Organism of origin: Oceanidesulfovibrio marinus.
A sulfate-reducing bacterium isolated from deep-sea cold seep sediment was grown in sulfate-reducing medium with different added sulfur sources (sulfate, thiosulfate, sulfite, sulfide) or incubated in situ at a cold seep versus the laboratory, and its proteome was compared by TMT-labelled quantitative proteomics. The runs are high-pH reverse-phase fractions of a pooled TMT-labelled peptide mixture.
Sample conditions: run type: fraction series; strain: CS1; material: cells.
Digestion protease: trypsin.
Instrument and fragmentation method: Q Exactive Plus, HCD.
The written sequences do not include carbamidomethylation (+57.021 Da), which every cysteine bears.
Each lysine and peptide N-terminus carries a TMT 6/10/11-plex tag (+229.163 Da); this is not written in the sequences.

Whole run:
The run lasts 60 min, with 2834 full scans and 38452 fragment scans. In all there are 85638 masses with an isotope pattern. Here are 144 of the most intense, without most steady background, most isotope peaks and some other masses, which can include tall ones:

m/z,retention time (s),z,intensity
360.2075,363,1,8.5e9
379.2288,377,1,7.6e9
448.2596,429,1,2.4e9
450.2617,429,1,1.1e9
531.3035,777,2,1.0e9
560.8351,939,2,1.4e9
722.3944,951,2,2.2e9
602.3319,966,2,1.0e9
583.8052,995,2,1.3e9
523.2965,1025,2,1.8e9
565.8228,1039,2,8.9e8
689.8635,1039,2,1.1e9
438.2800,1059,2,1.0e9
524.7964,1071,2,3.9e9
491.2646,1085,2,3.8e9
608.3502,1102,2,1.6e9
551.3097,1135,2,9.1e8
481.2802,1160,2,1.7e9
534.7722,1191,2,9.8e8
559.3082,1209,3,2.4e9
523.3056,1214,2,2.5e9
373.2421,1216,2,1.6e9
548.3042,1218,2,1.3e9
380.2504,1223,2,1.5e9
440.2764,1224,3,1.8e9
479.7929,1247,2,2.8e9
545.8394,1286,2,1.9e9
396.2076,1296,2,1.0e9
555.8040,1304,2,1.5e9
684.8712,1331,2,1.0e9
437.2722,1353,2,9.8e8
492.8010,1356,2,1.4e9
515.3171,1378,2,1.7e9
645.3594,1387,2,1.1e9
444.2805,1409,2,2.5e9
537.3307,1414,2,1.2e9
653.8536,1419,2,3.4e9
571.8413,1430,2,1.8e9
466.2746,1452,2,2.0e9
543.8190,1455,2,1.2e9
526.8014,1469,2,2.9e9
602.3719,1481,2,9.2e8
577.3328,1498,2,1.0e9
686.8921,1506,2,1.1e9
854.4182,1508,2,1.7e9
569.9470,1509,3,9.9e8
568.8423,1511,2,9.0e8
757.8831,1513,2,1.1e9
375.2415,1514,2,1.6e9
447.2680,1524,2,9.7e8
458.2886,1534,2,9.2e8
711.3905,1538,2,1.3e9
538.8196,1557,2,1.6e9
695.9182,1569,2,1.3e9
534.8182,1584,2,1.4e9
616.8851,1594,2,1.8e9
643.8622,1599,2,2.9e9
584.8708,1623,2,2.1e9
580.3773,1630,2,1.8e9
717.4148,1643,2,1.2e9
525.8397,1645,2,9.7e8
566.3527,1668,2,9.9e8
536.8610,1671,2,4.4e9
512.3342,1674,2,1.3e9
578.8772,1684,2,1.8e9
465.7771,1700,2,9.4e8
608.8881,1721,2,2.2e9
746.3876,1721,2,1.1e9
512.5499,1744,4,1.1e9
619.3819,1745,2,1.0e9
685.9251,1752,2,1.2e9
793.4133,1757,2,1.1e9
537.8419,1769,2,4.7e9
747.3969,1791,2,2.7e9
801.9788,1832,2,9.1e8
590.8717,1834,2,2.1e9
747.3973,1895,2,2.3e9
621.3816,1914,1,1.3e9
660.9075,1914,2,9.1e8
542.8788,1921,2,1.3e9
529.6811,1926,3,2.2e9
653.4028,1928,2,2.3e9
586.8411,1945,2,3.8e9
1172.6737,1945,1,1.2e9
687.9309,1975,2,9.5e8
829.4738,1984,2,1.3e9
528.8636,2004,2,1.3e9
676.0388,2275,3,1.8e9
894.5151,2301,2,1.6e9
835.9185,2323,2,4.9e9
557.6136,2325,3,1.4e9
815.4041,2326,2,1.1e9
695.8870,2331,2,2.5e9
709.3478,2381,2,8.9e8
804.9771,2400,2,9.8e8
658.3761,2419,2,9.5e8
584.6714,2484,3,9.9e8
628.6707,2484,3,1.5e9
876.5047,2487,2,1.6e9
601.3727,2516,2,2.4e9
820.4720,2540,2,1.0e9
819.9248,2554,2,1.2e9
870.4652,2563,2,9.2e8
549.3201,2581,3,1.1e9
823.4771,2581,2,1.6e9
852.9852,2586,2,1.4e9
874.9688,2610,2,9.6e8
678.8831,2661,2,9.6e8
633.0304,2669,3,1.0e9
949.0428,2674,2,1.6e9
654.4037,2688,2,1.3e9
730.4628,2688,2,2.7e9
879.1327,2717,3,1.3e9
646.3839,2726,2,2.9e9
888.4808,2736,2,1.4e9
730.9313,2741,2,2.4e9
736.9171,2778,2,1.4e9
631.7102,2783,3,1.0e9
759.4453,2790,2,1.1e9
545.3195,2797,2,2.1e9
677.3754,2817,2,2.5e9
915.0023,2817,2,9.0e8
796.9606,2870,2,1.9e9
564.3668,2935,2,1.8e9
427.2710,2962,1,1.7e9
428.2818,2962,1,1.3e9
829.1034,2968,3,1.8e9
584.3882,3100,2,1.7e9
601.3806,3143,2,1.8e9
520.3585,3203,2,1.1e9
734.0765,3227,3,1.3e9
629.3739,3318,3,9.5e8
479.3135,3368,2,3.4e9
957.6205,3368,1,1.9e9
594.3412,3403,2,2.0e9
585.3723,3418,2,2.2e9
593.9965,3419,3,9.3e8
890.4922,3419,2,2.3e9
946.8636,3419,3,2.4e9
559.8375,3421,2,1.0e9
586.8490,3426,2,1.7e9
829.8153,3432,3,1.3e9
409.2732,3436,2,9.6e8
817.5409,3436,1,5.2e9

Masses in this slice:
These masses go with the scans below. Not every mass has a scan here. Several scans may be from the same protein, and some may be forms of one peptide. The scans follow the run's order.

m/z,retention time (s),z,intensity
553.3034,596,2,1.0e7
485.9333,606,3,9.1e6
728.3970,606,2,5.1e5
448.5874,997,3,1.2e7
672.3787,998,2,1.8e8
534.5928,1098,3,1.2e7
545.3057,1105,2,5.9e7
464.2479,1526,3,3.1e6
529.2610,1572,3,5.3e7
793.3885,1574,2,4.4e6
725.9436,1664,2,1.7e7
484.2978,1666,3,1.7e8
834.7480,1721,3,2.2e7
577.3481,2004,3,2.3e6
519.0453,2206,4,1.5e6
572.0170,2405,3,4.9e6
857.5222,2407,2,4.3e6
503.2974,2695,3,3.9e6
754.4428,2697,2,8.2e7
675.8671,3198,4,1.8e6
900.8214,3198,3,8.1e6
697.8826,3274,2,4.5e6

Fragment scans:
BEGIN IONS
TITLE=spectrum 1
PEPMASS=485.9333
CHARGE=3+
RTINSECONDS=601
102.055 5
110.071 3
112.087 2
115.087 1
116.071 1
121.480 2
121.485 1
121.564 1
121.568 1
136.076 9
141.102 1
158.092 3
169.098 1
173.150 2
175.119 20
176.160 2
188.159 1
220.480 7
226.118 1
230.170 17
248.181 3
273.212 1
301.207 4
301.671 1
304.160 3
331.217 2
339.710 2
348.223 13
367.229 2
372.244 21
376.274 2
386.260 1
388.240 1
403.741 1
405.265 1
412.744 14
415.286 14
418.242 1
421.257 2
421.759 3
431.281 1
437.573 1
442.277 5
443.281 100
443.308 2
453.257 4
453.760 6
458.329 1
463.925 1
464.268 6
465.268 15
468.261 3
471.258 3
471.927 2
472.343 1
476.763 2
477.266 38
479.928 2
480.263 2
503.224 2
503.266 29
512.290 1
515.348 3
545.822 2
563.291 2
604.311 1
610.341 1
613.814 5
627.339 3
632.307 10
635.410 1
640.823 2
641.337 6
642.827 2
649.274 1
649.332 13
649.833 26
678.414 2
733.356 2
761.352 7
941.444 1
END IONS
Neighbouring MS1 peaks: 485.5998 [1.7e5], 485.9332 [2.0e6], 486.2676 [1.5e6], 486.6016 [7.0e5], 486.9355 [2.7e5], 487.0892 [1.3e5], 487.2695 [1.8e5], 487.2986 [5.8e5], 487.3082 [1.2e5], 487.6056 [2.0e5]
Peptide call: TGDEEYKR
P(correct): 99%
Lower-ranked matches: n/a
Protein: Cytochrome ubiquinol oxidase subunit I (E8L03_10240, A0ABX6NGE3)
Fragment ions:
- y1, 175.119
- y3^2, 348.223
- y4^2, 412.744
- y5^2, 477.266
- y7^2, 563.291
- b1, 331.217
- b2, 388.240
- b3, 503.266
- b4, 632.307
- b5, 761.352
- b7^2, 641.337
- y1-17, 158.092
- y2-17, 515.348
- y3-17, 678.414
- y3-17^2, 339.710
- y4-18^2, 403.741
- y5-18^2, 468.261
- a4, 604.311
- a5, 733.356
- precursor-18^3, 479.928
- imm(E), 102.055
- imm(R-17), 112.087
- imm(Y), 136.076
- whole tag, 230.170
- precursor-18^3 iso1, 480.263

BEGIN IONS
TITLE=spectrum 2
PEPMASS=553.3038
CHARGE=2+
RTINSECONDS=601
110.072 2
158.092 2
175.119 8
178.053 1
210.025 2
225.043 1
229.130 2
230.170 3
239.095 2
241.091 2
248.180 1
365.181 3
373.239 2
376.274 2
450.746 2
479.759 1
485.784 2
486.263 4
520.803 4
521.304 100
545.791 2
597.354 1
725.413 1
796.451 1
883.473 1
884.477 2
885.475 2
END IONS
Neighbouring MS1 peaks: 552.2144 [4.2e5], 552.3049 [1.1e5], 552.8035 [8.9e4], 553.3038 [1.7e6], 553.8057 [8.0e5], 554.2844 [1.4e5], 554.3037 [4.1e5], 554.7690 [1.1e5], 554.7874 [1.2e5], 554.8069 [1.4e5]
Peptide call: GNM(ox)LQAAR
P(correct): 60%
Lower-ranked matches: n/a
Protein: GAF domain-containing protein (DQK91_13385, A0A6P1ZES4), if the peptide is right
Fragment ions:
- y1, 175.119
- y1-17, 158.092
- y2-17, 229.130
- b4-64, 597.354
- b5-64, 725.413
- b6-64, 796.451
- a2, 373.239
- precursor-64^2, 521.304
- whole tag, 230.170

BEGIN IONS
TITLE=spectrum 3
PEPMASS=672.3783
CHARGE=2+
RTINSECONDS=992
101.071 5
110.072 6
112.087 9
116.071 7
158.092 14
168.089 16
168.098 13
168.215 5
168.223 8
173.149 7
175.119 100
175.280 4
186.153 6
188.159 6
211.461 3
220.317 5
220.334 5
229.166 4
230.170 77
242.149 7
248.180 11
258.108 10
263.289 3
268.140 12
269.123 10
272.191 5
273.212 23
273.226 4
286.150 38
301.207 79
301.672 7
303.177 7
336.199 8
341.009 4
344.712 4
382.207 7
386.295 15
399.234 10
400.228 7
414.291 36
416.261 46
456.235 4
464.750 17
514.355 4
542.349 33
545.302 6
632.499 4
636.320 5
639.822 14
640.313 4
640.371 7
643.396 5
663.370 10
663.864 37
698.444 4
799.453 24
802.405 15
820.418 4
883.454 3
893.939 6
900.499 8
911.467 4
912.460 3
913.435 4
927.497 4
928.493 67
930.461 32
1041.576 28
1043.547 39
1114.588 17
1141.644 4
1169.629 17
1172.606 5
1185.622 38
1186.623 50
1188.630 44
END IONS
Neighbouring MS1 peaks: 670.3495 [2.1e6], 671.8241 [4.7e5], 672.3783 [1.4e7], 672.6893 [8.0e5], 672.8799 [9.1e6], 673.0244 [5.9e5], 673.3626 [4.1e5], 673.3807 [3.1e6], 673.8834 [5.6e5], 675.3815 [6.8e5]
Peptide call: AIQEQEIQR
P(correct): 99%
Lower-ranked matches: n/a
Protein: GAF domain-containing protein (DQK91_13385, A0A6P1ZES4)
Fragment ions:
- y1, 175.119
- y2, 303.177
- y3, 416.261
- y4, 545.302
- y6, 802.405
- y7, 930.461
- y8, 1043.547
- b1, 301.207
- b2, 414.291
- b3, 542.349
- b5, 799.453
- b6, 928.493
- b7, 1041.576
- b8, 1169.629
- y1-17, 158.092
- y2-17, 286.150
- y3-17, 399.234
- y7-18, 912.460
- y7-17, 913.435
- b6-17, 911.467
- a1, 273.212
- a2, 386.295
- a3, 514.355
- a6, 900.499
- a8, 1141.644
- precursor-18^2, 663.370
- precursor-17^2, 663.864
- internal-IQ, 242.149
- internal-QE, 258.108
- imm(Q), 101.071
- imm(R-17), 112.087
- whole tag, 230.170

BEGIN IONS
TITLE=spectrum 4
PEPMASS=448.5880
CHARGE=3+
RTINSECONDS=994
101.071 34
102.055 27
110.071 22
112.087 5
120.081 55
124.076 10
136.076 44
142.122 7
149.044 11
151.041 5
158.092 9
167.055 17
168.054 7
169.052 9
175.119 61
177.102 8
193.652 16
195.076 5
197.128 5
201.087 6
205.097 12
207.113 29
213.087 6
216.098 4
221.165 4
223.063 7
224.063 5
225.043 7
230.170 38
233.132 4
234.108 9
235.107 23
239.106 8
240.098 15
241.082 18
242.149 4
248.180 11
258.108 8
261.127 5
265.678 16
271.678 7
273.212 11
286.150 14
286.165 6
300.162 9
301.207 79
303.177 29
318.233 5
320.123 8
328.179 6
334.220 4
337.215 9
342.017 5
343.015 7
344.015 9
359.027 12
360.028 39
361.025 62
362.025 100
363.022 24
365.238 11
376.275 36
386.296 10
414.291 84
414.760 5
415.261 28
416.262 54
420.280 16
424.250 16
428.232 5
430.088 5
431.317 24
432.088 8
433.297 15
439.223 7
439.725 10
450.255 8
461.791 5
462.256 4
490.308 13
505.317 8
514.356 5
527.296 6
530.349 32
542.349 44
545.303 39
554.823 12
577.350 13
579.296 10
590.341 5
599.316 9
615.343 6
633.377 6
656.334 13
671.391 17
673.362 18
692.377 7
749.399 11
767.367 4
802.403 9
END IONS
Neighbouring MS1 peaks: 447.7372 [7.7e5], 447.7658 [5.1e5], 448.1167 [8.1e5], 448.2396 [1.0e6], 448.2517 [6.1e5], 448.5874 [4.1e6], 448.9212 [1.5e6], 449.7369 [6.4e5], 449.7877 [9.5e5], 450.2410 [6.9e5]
The same neutral mass as scan 3, at another charge and at about the same time. Shared peaks include scan 3's b1, b2, b3, y1, y2, y3, y4 and y6.
Peptide call: AIQEQEIQR
P(correct): 99%
Lower-ranked matches: n/a
Protein: GAF domain-containing protein (DQK91_13385, A0A6P1ZES4)
Fragment ions:
- y1, 175.119
- y2, 303.177
- y3, 416.262
- y4, 545.303
- y5, 673.362
- y6, 802.403
- b1, 301.207
- b2, 414.291
- b3, 542.349
- b4, 671.391
- y1-17, 158.092
- y2-17, 286.150
- y4-18, 527.296
- y5-17, 656.334
- y5-18^2, 328.179
- a1, 273.212
- a2, 386.296
- a3, 514.356
- imm(Q), 101.071
- imm(E), 102.055
- imm(R-17), 112.087
- whole tag, 230.170

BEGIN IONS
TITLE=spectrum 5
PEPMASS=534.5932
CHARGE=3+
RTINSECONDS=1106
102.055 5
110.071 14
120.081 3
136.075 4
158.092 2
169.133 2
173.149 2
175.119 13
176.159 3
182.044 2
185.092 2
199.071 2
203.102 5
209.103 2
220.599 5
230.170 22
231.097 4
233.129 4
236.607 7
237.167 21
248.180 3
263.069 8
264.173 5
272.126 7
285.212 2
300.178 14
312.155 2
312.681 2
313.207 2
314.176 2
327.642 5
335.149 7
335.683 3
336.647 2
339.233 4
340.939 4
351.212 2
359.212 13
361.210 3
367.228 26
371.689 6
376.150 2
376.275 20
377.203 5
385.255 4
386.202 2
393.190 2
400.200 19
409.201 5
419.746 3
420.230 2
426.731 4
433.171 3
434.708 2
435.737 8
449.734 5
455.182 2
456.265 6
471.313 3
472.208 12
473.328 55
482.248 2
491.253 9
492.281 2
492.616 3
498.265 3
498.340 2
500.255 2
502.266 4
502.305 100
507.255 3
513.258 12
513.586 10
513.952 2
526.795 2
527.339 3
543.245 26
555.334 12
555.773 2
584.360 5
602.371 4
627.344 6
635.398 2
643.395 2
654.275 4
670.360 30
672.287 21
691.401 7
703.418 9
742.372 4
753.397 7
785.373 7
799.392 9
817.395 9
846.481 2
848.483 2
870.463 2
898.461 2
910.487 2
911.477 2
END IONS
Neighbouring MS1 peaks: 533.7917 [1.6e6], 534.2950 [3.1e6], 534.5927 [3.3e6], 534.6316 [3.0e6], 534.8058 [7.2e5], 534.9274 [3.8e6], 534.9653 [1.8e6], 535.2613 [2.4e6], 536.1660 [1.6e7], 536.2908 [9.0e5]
Peptide call: EPVDM(ox)LEAHCR
P(correct): 99%
Lower-ranked matches: n/a
Protein: GAF domain-containing protein (DQK91_13385, A0A6P1ZES4)
Fragment ions:
- y1, 175.119
- y2, 335.149
- y3, 472.208
- y3^2, 236.607
- y4, 543.245
- y4^2, 272.126
- y5, 672.287
- y5^2, 336.647
- y6, 785.373
- y6^2, 393.190
- b1, 359.212
- b2, 456.265
- b3, 555.334
- b4, 670.360
- b5, 817.395
- y1-17, 158.092
- y3-17, 455.182
- y5-18, 654.275
- y5-18^2, 327.642
- b5-64, 753.397
- b5-18, 799.392
- a3, 527.339
- precursor-64^3, 513.258
- internal-PVD, 312.155
- internal-DM(ox)L, 376.150
- imm(E), 102.055
- imm(H), 110.071
- whole tag, 230.170

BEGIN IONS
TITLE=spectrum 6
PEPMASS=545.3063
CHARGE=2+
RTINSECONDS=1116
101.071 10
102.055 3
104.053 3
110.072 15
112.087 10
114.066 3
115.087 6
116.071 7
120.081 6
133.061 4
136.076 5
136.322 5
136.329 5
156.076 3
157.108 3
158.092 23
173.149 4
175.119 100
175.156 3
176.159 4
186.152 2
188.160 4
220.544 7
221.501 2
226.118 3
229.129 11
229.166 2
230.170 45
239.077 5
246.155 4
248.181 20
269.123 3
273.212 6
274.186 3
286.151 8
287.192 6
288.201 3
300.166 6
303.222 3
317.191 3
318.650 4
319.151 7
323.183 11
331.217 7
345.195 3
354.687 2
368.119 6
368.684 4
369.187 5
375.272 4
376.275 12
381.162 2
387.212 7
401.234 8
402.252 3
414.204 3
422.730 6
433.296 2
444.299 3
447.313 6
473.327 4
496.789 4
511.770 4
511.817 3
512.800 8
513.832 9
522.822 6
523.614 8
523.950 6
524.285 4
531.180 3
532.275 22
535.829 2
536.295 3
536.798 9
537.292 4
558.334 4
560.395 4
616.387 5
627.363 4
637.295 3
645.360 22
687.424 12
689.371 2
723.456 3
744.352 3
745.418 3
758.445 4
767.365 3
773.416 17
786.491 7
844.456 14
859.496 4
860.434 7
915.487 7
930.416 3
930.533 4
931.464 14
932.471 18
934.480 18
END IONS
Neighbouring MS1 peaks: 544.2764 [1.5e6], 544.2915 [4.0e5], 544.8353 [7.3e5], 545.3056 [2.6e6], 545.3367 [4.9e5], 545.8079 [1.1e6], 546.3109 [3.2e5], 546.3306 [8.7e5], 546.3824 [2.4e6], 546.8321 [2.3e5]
Peptide call: GNMLQAAR
P(correct): 99%
Lower-ranked matches: n/a
Protein: GAF domain-containing protein (DQK91_13385, A0A6P1ZES4)
Fragment ions:
- y1, 175.119
- y2, 246.155
- y3, 317.191
- y5, 558.334
- y6, 689.371
- y6^2, 345.195
- b1, 287.192
- b2, 401.234
- b3, 532.275
- b4, 645.360
- b5, 773.416
- b6, 844.456
- b7, 915.487
- y1-18, 157.108
- y1-17, 158.092
- y2-17, 229.129
- y3-17, 300.166
- a5, 745.418
- precursor-18^2, 536.295
- precursor-17^2, 536.798
- imm(Q), 101.071
- imm(M), 104.053
- imm(R-17), 112.087
- whole tag, 230.170

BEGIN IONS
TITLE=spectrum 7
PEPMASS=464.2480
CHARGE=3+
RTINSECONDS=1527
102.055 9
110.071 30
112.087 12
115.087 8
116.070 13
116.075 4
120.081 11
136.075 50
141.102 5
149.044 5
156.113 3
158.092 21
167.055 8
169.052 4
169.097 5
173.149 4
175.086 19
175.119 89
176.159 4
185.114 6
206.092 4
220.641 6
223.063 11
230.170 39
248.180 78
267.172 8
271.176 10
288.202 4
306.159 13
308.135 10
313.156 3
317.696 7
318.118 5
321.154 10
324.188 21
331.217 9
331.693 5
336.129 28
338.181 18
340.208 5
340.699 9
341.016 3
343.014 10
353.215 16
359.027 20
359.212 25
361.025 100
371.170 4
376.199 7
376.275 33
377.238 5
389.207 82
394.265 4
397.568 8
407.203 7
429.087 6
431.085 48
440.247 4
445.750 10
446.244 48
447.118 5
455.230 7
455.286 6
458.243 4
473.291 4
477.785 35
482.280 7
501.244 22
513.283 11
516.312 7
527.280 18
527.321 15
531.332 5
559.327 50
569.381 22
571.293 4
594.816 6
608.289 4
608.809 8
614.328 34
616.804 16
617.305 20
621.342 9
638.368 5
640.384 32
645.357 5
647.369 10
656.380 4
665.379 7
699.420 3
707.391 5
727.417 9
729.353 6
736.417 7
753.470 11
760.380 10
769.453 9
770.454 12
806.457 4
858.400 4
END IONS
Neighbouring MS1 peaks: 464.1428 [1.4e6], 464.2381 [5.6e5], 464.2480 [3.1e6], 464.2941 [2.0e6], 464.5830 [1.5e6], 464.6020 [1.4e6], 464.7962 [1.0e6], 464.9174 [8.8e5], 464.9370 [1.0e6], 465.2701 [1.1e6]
Peptide call: FREDLYYR
P(correct): 99%
Lower-ranked matches: n/a
Protein: GAF domain-containing protein (DQK91_13385, A0A6P1ZES4)
Fragment ions:
- y1, 175.119
- y2, 338.181
- y3, 501.244
- y4, 614.328
- y5, 729.353
- y6, 858.400
- b1, 377.238
- b2^2, 267.172
- b3^2, 331.693
- b4^2, 389.207
- b5^2, 445.750
- b6^2, 527.280
- b7^2, 608.809
- y1-17, 158.092
- y2-17, 321.154
- b2-17, 516.312
- b3-17, 645.357
- b4-17, 760.380
- precursor-18^3, 458.243
- imm(E), 102.055
- imm(R-17), 112.087
- imm(F), 120.081
- imm(Y), 136.075
- whole tag, 230.170

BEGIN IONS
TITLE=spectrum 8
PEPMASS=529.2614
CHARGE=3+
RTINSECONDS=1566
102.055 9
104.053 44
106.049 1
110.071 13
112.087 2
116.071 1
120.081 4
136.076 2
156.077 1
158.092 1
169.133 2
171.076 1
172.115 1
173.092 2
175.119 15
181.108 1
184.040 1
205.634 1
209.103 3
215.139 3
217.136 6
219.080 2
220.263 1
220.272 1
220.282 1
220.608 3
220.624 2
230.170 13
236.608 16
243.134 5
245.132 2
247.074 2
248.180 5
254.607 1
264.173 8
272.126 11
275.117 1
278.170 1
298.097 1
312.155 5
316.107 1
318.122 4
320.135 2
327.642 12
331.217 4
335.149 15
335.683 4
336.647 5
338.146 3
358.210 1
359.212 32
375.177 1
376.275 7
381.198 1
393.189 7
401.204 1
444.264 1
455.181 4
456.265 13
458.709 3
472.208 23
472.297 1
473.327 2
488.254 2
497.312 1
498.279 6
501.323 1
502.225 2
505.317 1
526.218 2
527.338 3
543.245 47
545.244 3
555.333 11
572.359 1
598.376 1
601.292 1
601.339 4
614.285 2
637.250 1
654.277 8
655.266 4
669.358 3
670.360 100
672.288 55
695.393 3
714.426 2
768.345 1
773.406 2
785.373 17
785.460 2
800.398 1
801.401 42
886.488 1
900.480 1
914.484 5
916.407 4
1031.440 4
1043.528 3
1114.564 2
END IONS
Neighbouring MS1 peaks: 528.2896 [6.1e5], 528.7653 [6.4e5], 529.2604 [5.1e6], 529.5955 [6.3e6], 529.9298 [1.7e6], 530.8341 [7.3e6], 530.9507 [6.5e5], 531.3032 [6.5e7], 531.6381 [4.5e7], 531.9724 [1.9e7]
Compared with scan 5, the neutral mass is about 16.00 Da lighter. Shared peaks include that scan's y3, y3^2, y4, y4^2, y5, y5^2, y6 and y6^2. Moved by the same mass: that scan's b5 to 801.401.
Peptide call: EPVDMLEAHCR
P(correct): 99%
Lower-ranked matches: n/a
Protein: GAF domain-containing protein (DQK91_13385, A0A6P1ZES4)
Fragment ions:
- y1, 175.119
- y2, 335.149
- y3, 472.208
- y3^2, 236.608
- y4, 543.245
- y4^2, 272.126
- y5, 672.288
- y5^2, 336.647
- y6, 785.373
- y6^2, 393.189
- y7, 916.407
- y7^2, 458.709
- y8, 1031.440
- y10^2, 614.285
- b1, 359.212
- b2, 456.265
- b3, 555.333
- b4, 670.360
- b5, 801.401
- b6, 914.484
- b7, 1043.528
- b8, 1114.564
- y1-17, 158.092
- y2-17, 318.122
- y3-17, 455.181
- y4-17, 526.218
- y5-18, 654.277
- y5-17, 655.266
- y5-18^2, 327.642
- y6-17, 768.345
- a1, 331.217
- a3, 527.338
- a5, 773.406
- a6, 886.488
- internal-AH-28, 181.108
- internal-AH, 209.103
- internal-LE-28, 215.139
- internal-ML-28, 217.136
- internal-DM-28, 219.080
- internal-LE, 243.134
- internal-ML, 245.132
- internal-DM, 247.074
- internal-HC, 298.097
- internal-PVD, 312.155
- internal-EAH-18, 320.135
- internal-EAH, 338.146
- imm(E), 102.055
- imm(M), 104.053
- imm(H), 110.071
- imm(R-17), 112.087
- whole tag, 230.170

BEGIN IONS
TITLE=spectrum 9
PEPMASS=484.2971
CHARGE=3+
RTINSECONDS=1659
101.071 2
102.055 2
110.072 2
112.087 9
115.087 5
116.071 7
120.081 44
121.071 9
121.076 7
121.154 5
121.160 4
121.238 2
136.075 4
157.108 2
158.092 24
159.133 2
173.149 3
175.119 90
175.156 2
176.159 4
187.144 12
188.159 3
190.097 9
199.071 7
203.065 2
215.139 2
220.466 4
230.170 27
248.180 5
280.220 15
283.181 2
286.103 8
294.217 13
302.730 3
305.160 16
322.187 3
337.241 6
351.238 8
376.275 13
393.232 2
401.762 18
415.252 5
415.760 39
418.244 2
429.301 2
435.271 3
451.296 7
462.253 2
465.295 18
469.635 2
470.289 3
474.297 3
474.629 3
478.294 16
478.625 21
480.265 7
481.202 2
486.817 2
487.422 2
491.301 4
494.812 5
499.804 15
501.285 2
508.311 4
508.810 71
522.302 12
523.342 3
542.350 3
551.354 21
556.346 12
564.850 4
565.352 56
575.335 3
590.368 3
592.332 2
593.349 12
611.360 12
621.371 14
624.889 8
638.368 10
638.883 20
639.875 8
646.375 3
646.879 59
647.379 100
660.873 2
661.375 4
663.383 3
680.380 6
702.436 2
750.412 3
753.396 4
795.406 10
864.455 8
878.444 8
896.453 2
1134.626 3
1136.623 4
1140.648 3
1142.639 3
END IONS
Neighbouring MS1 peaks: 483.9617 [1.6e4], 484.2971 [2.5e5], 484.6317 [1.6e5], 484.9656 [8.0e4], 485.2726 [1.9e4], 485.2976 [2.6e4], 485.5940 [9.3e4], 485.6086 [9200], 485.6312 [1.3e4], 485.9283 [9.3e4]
Peptide call: KNEVSLFR
P(correct): 99%
Lower-ranked matches: n/a
Protein: Cytochrome ubiquinol oxidase subunit I (E8L03_10240, A0ABX6NGE3)
Fragment ions:
- y1, 175.119
- y2, 322.187
- y3, 435.271
- y4, 522.302
- y5, 621.371
- y6, 750.412
- y7, 864.455
- b1^2, 294.217
- b2^2, 351.238
- b3^2, 415.760
- b4^2, 465.295
- b5^2, 508.810
- b6^2, 565.352
- b7^2, 638.883
- y1-18, 157.108
- y1-17, 158.092
- y2-17, 305.160
- y3-17, 418.244
- b5-18^2, 499.804
- b6-18^2, 556.346
- precursor-18^3, 478.294
- precursor-17^3, 478.625
- imm(E), 102.055
- imm(R-17), 112.087
- imm(F), 120.081
- whole tag, 230.170

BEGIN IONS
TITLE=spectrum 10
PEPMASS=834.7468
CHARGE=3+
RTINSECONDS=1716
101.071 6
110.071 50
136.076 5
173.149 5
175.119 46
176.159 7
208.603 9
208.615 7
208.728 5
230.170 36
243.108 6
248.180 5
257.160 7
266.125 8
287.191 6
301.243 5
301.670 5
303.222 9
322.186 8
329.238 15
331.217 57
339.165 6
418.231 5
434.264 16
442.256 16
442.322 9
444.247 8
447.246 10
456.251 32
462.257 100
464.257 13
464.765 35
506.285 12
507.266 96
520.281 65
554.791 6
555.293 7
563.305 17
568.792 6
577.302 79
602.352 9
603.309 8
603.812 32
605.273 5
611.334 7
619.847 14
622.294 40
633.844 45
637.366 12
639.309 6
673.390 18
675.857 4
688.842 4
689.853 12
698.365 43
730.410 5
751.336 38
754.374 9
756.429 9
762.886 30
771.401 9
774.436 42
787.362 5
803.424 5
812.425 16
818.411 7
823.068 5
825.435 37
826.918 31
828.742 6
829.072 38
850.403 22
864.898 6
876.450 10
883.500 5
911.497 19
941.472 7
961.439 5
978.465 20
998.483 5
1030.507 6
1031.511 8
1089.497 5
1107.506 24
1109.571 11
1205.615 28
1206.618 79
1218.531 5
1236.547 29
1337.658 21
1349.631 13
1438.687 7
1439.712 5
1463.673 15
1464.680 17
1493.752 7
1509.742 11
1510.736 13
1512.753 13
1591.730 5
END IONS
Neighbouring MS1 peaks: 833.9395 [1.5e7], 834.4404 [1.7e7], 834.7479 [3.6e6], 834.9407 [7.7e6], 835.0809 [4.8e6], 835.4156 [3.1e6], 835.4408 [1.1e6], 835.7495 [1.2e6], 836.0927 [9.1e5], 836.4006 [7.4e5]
Peptide call: VICATHQNLEEQVEN(deam)GQFR
P(correct): 99%
Lower-ranked matches: n/a
Protein: GAF domain-containing protein (DQK91_13385, A0A6P1ZES4)
Fragment ions:
- y1, 175.119
- y2, 322.186
- y4, 507.266
- y5, 622.294
- y6, 751.336
- y7, 850.403
- y8, 978.465
- y9, 1107.506
- y10, 1236.547
- y11, 1349.631
- y12, 1463.673
- y13, 1591.730
- y14^2, 864.898
- b1, 329.238
- b2, 442.322
- b3, 602.352
- b4, 673.390
- b5, 774.436
- b6, 911.497
- b6^2, 456.251
- b7^2, 520.281
- b8^2, 577.302
- b9^2, 633.844
- b10^2, 698.365
- b11^2, 762.886
- b12^2, 826.918
- b13^2, 876.450
- b15^2, 998.483
- y5-17, 605.273
- y8-17, 961.439
- y9-18, 1089.497
- y10-18, 1218.531
- y13-18^2, 787.362
- b5-18, 756.429
- b6-18^2, 447.246
- b8-17^2, 568.792
- b10-17^2, 689.853
- b11-17^2, 754.374
- a1, 301.243
- a6, 883.500
- precursor-18^3, 828.742
- precursor-17^3, 829.072
- internal-QN, 243.108
- internal-HQ, 266.125
- imm(Q), 101.071
- imm(H), 110.071
- whole tag, 230.170
- y12 iso1, 1464.680

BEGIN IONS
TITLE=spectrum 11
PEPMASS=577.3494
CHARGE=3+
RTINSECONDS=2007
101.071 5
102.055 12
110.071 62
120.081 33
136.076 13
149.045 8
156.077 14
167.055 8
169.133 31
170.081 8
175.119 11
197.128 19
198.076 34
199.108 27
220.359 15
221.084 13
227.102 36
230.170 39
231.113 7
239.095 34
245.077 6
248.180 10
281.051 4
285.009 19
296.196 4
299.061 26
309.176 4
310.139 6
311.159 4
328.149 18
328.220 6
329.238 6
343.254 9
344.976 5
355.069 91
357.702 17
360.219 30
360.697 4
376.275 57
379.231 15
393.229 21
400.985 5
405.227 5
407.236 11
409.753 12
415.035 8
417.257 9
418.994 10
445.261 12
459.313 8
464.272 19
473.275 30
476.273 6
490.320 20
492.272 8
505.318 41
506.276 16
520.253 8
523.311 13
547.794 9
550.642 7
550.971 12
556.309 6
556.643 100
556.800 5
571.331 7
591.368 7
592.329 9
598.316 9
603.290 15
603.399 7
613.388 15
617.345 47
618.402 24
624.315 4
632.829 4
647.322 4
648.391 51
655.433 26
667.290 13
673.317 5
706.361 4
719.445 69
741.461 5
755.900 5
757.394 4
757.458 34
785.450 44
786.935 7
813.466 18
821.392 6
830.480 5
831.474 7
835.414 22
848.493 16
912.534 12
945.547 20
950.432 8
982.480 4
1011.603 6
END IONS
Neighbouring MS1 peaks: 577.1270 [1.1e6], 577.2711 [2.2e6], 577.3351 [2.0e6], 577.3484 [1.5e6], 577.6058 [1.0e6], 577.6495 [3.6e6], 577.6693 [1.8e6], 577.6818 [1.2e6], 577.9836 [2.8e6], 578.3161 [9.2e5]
Peptide call: TTGQPVVVPVM(ox)K
P(correct): 65%
Lower-ranked matches: n/a
Protein: GAF domain-containing protein (DQK91_13385, A0A6P1ZES4), if the peptide is right
Fragment ions:
- y1, 376.275
- y2, 523.311
- y4^2, 360.219
- y5^2, 409.753
- b4, 617.345
- b6, 813.466
- b7, 912.534
- b8, 1011.603
- y2-64, 459.313
- y4-64, 655.433
- y4-64^2, 328.220
- imm(Q), 101.071
- whole tag, 230.170

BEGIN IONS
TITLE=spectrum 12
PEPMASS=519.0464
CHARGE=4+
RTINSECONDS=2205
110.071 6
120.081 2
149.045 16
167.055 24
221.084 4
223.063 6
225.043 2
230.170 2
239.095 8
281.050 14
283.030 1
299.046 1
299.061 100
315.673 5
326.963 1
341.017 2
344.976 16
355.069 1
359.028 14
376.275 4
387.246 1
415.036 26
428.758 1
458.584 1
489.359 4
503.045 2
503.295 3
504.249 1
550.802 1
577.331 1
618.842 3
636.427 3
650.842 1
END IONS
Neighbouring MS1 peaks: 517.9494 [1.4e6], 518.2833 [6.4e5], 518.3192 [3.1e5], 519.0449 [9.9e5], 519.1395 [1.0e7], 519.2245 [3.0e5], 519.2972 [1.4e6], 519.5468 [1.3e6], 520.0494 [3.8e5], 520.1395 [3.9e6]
Peptide call: REDILPM(ox)AEHFLK
P(correct): 90%
Lower-ranked matches: n/a
Protein: GAF domain-containing protein (DQK91_13385, A0A6P1ZES4)
Fragment ions:
- y1, 376.275
- y2, 489.359
- y3, 636.427
- y4^2, 387.246
- b3^2, 315.673
- b5^2, 428.758
- b7^2, 550.802
- b9^2, 650.842
- precursor-64^4, 503.045
- imm(H), 110.071
- imm(F), 120.081
- whole tag, 230.170
- precursor-64^4 iso1, 503.295

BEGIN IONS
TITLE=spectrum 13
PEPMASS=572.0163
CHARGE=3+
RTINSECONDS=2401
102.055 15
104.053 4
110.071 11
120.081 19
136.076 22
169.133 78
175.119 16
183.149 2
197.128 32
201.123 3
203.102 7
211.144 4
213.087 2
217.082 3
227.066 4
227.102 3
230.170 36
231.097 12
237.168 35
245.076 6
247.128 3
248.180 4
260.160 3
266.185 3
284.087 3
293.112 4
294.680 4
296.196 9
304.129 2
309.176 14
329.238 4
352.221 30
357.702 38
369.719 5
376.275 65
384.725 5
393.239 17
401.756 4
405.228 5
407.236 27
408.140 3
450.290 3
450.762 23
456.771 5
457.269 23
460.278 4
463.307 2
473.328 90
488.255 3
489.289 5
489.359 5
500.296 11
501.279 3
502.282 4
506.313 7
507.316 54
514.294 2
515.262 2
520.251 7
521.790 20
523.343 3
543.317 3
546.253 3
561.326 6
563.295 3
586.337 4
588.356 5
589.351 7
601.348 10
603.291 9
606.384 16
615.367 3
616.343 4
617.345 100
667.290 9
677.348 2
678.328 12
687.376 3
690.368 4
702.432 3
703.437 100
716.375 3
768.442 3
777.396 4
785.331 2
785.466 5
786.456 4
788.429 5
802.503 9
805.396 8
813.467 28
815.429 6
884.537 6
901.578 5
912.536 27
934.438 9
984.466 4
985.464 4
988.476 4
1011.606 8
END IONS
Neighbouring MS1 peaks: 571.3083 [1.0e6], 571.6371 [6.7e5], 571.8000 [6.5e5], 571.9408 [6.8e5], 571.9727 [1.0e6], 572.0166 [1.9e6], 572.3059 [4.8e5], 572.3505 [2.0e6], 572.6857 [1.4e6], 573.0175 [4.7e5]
Peptide call: TTGQPVVVPVMK
P(correct): 99%
Lower-ranked matches: n/a
Protein: GAF domain-containing protein (DQK91_13385, A0A6P1ZES4)
Fragment ions:
- y1, 376.275
- y2, 507.316
- y3, 606.384
- y4, 703.437
- y4^2, 352.221
- y5, 802.503
- y5^2, 401.756
- y6, 901.578
- b3, 489.289
- b4, 617.345
- b6, 813.467
- b7, 912.536
- b8, 1011.606
- y5-17^2, 393.239
- a4, 589.351
- a6, 785.466
- a7, 884.537
- internal-PVV, 296.196
- imm(M), 104.053
- whole tag, 230.170

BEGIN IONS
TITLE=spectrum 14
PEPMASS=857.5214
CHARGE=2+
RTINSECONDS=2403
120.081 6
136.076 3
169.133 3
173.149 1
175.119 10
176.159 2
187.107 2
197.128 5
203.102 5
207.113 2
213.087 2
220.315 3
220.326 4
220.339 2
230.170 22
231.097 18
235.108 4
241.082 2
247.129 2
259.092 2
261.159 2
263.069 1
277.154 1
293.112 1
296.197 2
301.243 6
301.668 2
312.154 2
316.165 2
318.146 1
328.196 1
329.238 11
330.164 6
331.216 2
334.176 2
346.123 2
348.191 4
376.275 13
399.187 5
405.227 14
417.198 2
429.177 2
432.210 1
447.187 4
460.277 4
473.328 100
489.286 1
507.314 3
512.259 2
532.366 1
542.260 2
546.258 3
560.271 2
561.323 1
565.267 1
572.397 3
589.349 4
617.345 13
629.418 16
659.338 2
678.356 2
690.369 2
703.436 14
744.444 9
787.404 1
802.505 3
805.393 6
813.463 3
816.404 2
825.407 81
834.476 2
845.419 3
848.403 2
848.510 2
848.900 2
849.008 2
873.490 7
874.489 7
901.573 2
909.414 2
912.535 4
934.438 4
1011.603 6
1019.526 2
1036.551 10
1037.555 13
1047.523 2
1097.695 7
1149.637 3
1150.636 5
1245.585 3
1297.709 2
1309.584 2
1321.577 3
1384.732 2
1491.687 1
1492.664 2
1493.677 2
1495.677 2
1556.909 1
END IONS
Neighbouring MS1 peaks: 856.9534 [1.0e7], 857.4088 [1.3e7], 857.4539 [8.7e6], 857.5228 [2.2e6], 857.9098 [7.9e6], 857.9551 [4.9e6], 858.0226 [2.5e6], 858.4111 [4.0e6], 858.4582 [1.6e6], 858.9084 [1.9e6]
Same neutral mass as scan 13, at another charge and at about the same time. The peaks in common include scan 13's b6, b7, b8, y1, y2, y4, y5 and y6.
Peptide call: TTGQPVVVPVMK
P(correct): 90%
Lower-ranked matches: n/a
Protein: GAF domain-containing protein (DQK91_13385, A0A6P1ZES4)
Fragment ions:
- y1, 376.275
- y2, 507.314
- y4, 703.436
- y5, 802.505
- y6, 901.573
- y8, 1097.695
- b1, 331.216
- b3, 489.286
- b4, 617.345
- b6, 813.463
- b7, 912.535
- b8, 1011.603
- a4, 589.349
- precursor-18^2, 848.510
- precursor-17^2, 849.008
- whole tag, 230.170

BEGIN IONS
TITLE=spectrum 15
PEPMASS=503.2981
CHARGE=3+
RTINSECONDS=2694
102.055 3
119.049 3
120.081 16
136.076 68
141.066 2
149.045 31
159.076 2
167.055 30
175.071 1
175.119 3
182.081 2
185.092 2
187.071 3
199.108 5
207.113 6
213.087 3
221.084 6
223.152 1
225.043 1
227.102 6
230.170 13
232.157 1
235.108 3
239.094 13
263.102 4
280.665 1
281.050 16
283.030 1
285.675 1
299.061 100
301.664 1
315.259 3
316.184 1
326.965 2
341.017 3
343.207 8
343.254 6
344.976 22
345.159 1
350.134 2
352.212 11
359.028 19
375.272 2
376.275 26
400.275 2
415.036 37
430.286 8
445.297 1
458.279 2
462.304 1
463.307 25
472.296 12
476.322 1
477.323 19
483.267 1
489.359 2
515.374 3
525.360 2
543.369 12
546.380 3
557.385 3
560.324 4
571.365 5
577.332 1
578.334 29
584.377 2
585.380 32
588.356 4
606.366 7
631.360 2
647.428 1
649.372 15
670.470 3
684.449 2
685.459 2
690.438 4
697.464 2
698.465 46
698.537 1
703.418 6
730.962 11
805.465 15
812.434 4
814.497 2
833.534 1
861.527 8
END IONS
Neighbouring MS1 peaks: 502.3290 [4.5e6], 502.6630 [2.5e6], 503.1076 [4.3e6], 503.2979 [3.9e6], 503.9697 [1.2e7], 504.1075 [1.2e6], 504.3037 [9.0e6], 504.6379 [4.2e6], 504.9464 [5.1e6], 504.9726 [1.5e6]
Peptide call: ISIFDPETK
P(correct): 99%
Lower-ranked matches: n/a
Protein: GAF domain-containing protein (DQK91_13385, A0A6P1ZES4)
Fragment ions:
- y1, 376.275
- y2, 477.323
- y3, 606.366
- y4, 703.418
- y4^2, 352.212
- b1, 343.254
- b2, 430.286
- b3, 543.369
- b4, 690.438
- b5, 805.465
- y3-18, 588.356
- y4-18^2, 343.207
- b3-18, 525.360
- a1, 315.259
- a3, 515.374
- imm(E), 102.055
- imm(F), 120.081
- whole tag, 230.170

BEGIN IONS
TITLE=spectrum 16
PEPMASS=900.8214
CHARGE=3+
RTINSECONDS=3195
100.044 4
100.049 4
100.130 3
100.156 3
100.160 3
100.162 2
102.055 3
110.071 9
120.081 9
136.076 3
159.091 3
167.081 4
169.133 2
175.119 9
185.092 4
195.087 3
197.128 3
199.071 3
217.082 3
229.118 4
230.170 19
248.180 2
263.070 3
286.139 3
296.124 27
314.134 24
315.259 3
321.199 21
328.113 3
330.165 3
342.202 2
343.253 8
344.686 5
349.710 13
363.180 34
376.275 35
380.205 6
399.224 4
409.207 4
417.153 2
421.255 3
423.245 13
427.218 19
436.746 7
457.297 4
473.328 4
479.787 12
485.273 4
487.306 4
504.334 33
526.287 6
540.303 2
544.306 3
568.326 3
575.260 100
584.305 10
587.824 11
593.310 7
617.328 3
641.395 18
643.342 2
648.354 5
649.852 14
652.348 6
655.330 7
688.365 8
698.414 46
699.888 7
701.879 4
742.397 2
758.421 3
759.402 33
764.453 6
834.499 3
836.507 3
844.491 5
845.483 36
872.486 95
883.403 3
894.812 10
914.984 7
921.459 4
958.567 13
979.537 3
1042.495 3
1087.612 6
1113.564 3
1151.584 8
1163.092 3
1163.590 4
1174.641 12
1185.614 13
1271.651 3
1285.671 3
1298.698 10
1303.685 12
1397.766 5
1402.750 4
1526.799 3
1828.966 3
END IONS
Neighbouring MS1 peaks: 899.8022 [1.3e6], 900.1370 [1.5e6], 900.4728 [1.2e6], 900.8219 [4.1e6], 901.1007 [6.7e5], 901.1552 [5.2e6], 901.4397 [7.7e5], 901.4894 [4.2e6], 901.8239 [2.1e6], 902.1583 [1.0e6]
Peptide call: LNCAALPSELVESELFGHQK
P(correct): 99%
Lower-ranked matches: n/a
Protein: GAF domain-containing protein (DQK91_13385, A0A6P1ZES4)
Fragment ions:
- y1, 376.275
- y2, 504.334
- y3, 641.395
- y3^2, 321.199
- y4, 698.414
- y4^2, 349.710
- y5, 845.483
- y5^2, 423.245
- y6, 958.567
- y6^2, 479.787
- y7, 1087.612
- y7^2, 544.306
- y8, 1174.641
- y8^2, 587.824
- y9, 1303.685
- y9^2, 652.348
- y10, 1402.750
- y10^2, 701.879
- y11^2, 758.421
- y14, 1828.966
- y14^2, 914.984
- b1, 343.253
- b2, 457.297
- b3, 617.328
- b4, 688.365
- b5, 759.402
- b6, 872.486
- b9, 1185.614
- b10, 1298.698
- b11, 1397.766
- b12, 1526.799
- b19^2, 1163.092
- y2-17, 487.306
- y9-18, 1285.671
- y9-18^2, 643.342
- a1, 315.259
- a6, 844.491
- precursor-18^3, 894.812
- internal-PS-18, 167.081
- internal-PS, 185.092
- internal-GH, 195.087
- internal-SE-18, 199.071
- internal-SE, 217.082
- internal-VE, 229.118
- internal-PSE-18, 296.124
- internal-PSE, 314.134
- internal-SEL, 330.165
- internal-ELV, 342.202
- internal-NCAA, 417.153
- internal-LPSE, 427.218
- internal-PSELV, 526.287
- internal-PSELVE, 655.330
- imm(E), 102.055
- imm(H), 110.071
- imm(F), 120.081
- whole tag, 230.170
- b19^2 iso1, 1163.590

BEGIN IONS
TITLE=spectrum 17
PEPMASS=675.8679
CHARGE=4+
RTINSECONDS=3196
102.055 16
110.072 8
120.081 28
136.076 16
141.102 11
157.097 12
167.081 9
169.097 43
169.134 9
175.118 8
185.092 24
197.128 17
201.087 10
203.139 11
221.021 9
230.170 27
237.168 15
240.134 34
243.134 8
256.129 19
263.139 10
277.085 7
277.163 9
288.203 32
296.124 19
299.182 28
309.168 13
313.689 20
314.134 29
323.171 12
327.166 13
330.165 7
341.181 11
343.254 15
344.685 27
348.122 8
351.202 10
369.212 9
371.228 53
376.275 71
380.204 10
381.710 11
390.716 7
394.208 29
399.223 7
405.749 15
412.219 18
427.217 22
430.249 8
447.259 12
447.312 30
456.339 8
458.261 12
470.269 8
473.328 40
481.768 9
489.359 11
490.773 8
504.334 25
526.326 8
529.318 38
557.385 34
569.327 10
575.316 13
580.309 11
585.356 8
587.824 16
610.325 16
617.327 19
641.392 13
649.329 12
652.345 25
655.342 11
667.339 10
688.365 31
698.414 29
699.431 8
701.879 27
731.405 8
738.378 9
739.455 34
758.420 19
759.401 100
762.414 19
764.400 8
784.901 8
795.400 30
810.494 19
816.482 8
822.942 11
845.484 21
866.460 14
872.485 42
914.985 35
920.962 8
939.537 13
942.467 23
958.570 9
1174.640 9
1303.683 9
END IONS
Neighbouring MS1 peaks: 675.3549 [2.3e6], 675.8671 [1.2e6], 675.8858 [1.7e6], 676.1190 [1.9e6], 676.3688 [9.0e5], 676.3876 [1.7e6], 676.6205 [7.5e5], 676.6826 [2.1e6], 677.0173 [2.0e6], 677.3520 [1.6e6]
The same neutral mass as scan 16, at another charge and at about the same time. Recurring here: scan 16's y6, y8, y8^2, y9, y9^2, y10^2, y11^2 and y14^2.
Peptide call: LNCAALPSELVESELFGHQK
P(correct): 99%
Lower-ranked matches: n/a
Protein: GAF domain-containing protein (DQK91_13385, A0A6P1ZES4)
Fragment ions:
- y1, 376.275
- y2, 504.334
- y3, 641.392
- y4, 698.414
- y5, 845.484
- y6, 958.570
- y8, 1174.640
- y8^2, 587.824
- y9, 1303.683
- y9^2, 652.345
- y10^2, 701.879
- y11^2, 758.420
- y12^2, 822.942
- y13^2, 866.460
- y14^2, 914.985
- y14^3, 610.325
- b1, 343.254
- b3, 617.327
- b4, 688.365
- b5, 759.401
- b6, 872.485
- a5, 731.405
- internal-PSE-18, 296.124
- internal-PSE, 314.134
- internal-SEL, 330.165
- internal-ALPS, 369.212
- internal-LPSE, 427.217
- imm(E), 102.055
- imm(H), 110.072
- imm(F), 120.081
- whole tag, 230.170

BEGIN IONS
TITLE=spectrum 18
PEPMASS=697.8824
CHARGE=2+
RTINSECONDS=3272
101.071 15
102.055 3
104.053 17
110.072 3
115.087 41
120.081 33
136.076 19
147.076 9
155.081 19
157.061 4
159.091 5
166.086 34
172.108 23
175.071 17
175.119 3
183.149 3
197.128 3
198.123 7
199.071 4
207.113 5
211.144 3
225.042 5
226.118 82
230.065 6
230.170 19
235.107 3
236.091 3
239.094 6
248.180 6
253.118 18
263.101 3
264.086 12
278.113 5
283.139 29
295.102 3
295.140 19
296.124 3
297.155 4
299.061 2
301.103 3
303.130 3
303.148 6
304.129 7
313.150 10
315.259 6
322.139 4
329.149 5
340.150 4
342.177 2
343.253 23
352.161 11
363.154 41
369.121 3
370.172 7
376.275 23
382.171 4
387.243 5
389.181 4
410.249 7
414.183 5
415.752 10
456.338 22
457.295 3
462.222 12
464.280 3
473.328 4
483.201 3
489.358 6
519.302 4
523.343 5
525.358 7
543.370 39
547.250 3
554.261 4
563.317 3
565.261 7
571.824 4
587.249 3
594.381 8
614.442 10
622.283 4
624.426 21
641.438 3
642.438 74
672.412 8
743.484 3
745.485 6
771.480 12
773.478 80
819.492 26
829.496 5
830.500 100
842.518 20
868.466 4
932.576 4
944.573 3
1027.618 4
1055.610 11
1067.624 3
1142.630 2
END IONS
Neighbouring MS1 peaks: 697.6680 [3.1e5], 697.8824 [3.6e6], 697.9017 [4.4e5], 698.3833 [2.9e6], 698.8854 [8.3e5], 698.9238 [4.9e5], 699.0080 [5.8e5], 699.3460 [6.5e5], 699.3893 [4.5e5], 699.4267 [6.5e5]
Peptide call: ILSVMGPQSSF
P(correct): 99%
Lower-ranked matches: n/a
Protein: GAF domain-containing protein (DQK91_13385, A0A6P1ZES4)
Fragment ions:
- y1, 166.086
- y2, 253.118
- y3, 340.150
- y5, 565.261
- y6, 622.283
- b1, 343.253
- b2, 456.338
- b3, 543.370
- b4, 642.438
- b5, 773.478
- b6, 830.500
- b8, 1055.610
- y2-18, 235.107
- y3-18, 322.139
- y5-18, 547.250
- b3-18, 525.358
- b4-18, 624.426
- a1, 315.259
- a4, 614.442
- a5, 745.485
- a8, 1027.618
- internal-SS-28, 147.076
- internal-GP, 155.081
- internal-SS-18, 157.061
- internal-SS, 175.071
- internal-PQ-28, 198.123
- internal-PQ, 226.118
- internal-GPQ, 283.139
- internal-PQS-18, 295.140
- internal-QSS, 303.130
- internal-PQS, 313.150
- internal-GPQS, 370.172
- internal-MGPQ, 414.183
- imm(Q), 101.071
- imm(M), 104.053
- imm(F), 120.081
- whole tag, 230.170

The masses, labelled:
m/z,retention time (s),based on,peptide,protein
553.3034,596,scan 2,GNM(ox)LQAAR (uncertain),"GAF domain-containing protein (A0A6P1ZES4), if the peptide is right"
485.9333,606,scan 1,TGDEEYKR,Cytochrome ubiquinol oxidase subunit I (A0ABX6NGE3)
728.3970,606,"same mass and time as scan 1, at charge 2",TGDEEYKR,Cytochrome ubiquinol oxidase subunit I (A0ABX6NGE3)
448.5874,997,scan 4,AIQEQEIQR,GAF domain-containing protein (A0A6P1ZES4)
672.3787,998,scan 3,AIQEQEIQR,GAF domain-containing protein (A0A6P1ZES4)
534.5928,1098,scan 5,EPVDM(ox)LEAHCR,GAF domain-containing protein (A0A6P1ZES4)
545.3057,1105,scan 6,GNMLQAAR,GAF domain-containing protein (A0A6P1ZES4)
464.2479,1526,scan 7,FREDLYYR,GAF domain-containing protein (A0A6P1ZES4)
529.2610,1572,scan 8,EPVDMLEAHCR,GAF domain-containing protein (A0A6P1ZES4)
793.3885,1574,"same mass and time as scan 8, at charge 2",EPVDMLEAHCR,GAF domain-containing protein (A0A6P1ZES4)
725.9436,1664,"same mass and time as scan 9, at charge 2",KNEVSLFR,Cytochrome ubiquinol oxidase subunit I (A0ABX6NGE3)
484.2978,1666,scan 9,KNEVSLFR,Cytochrome ubiquinol oxidase subunit I (A0ABX6NGE3)
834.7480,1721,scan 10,VICATHQNLEEQVEN(deam)GQFR,GAF domain-containing protein (A0A6P1ZES4)
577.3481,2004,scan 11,TTGQPVVVPVM(ox)K (uncertain),"GAF domain-containing protein (A0A6P1ZES4), if the peptide is right"
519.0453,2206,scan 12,REDILPM(ox)AEHFLK,GAF domain-containing protein (A0A6P1ZES4)
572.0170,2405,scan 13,TTGQPVVVPVMK,GAF domain-containing protein (A0A6P1ZES4)
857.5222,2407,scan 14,TTGQPVVVPVMK,GAF domain-containing protein (A0A6P1ZES4)
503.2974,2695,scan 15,ISIFDPETK,GAF domain-containing protein (A0A6P1ZES4)
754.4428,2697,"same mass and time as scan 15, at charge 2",ISIFDPETK,GAF domain-containing protein (A0A6P1ZES4)
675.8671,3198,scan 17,LNCAALPSELVESELFGHQK,GAF domain-containing protein (A0A6P1ZES4)
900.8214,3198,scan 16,LNCAALPSELVESELFGHQK,GAF domain-containing protein (A0A6P1ZES4)
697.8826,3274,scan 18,ILSVMGPQSSF,GAF domain-containing protein (A0A6P1ZES4)

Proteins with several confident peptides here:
- Scans 1 and 9: 2 peptides of Cytochrome ubiquinol oxidase subunit I (E8L03_10240, A0ABX6NGE3). These scans cover residues 42-49 and 207-214 of its 434 residues.
- Scans 3, 4, 5, 6, 7, 8, 10, 12, 13, 14, 15, 16, 17 and 18: 10 peptides of GAF domain-containing protein (DQK91_13385, A0A6P1ZES4). These scans cover residues 21-31, 53-61, 91-102, 153-163, 263-282, 323-331, 344-368, 383-395 and 488-495 of its 526 residues. Scans 2 and 11 may belong here too.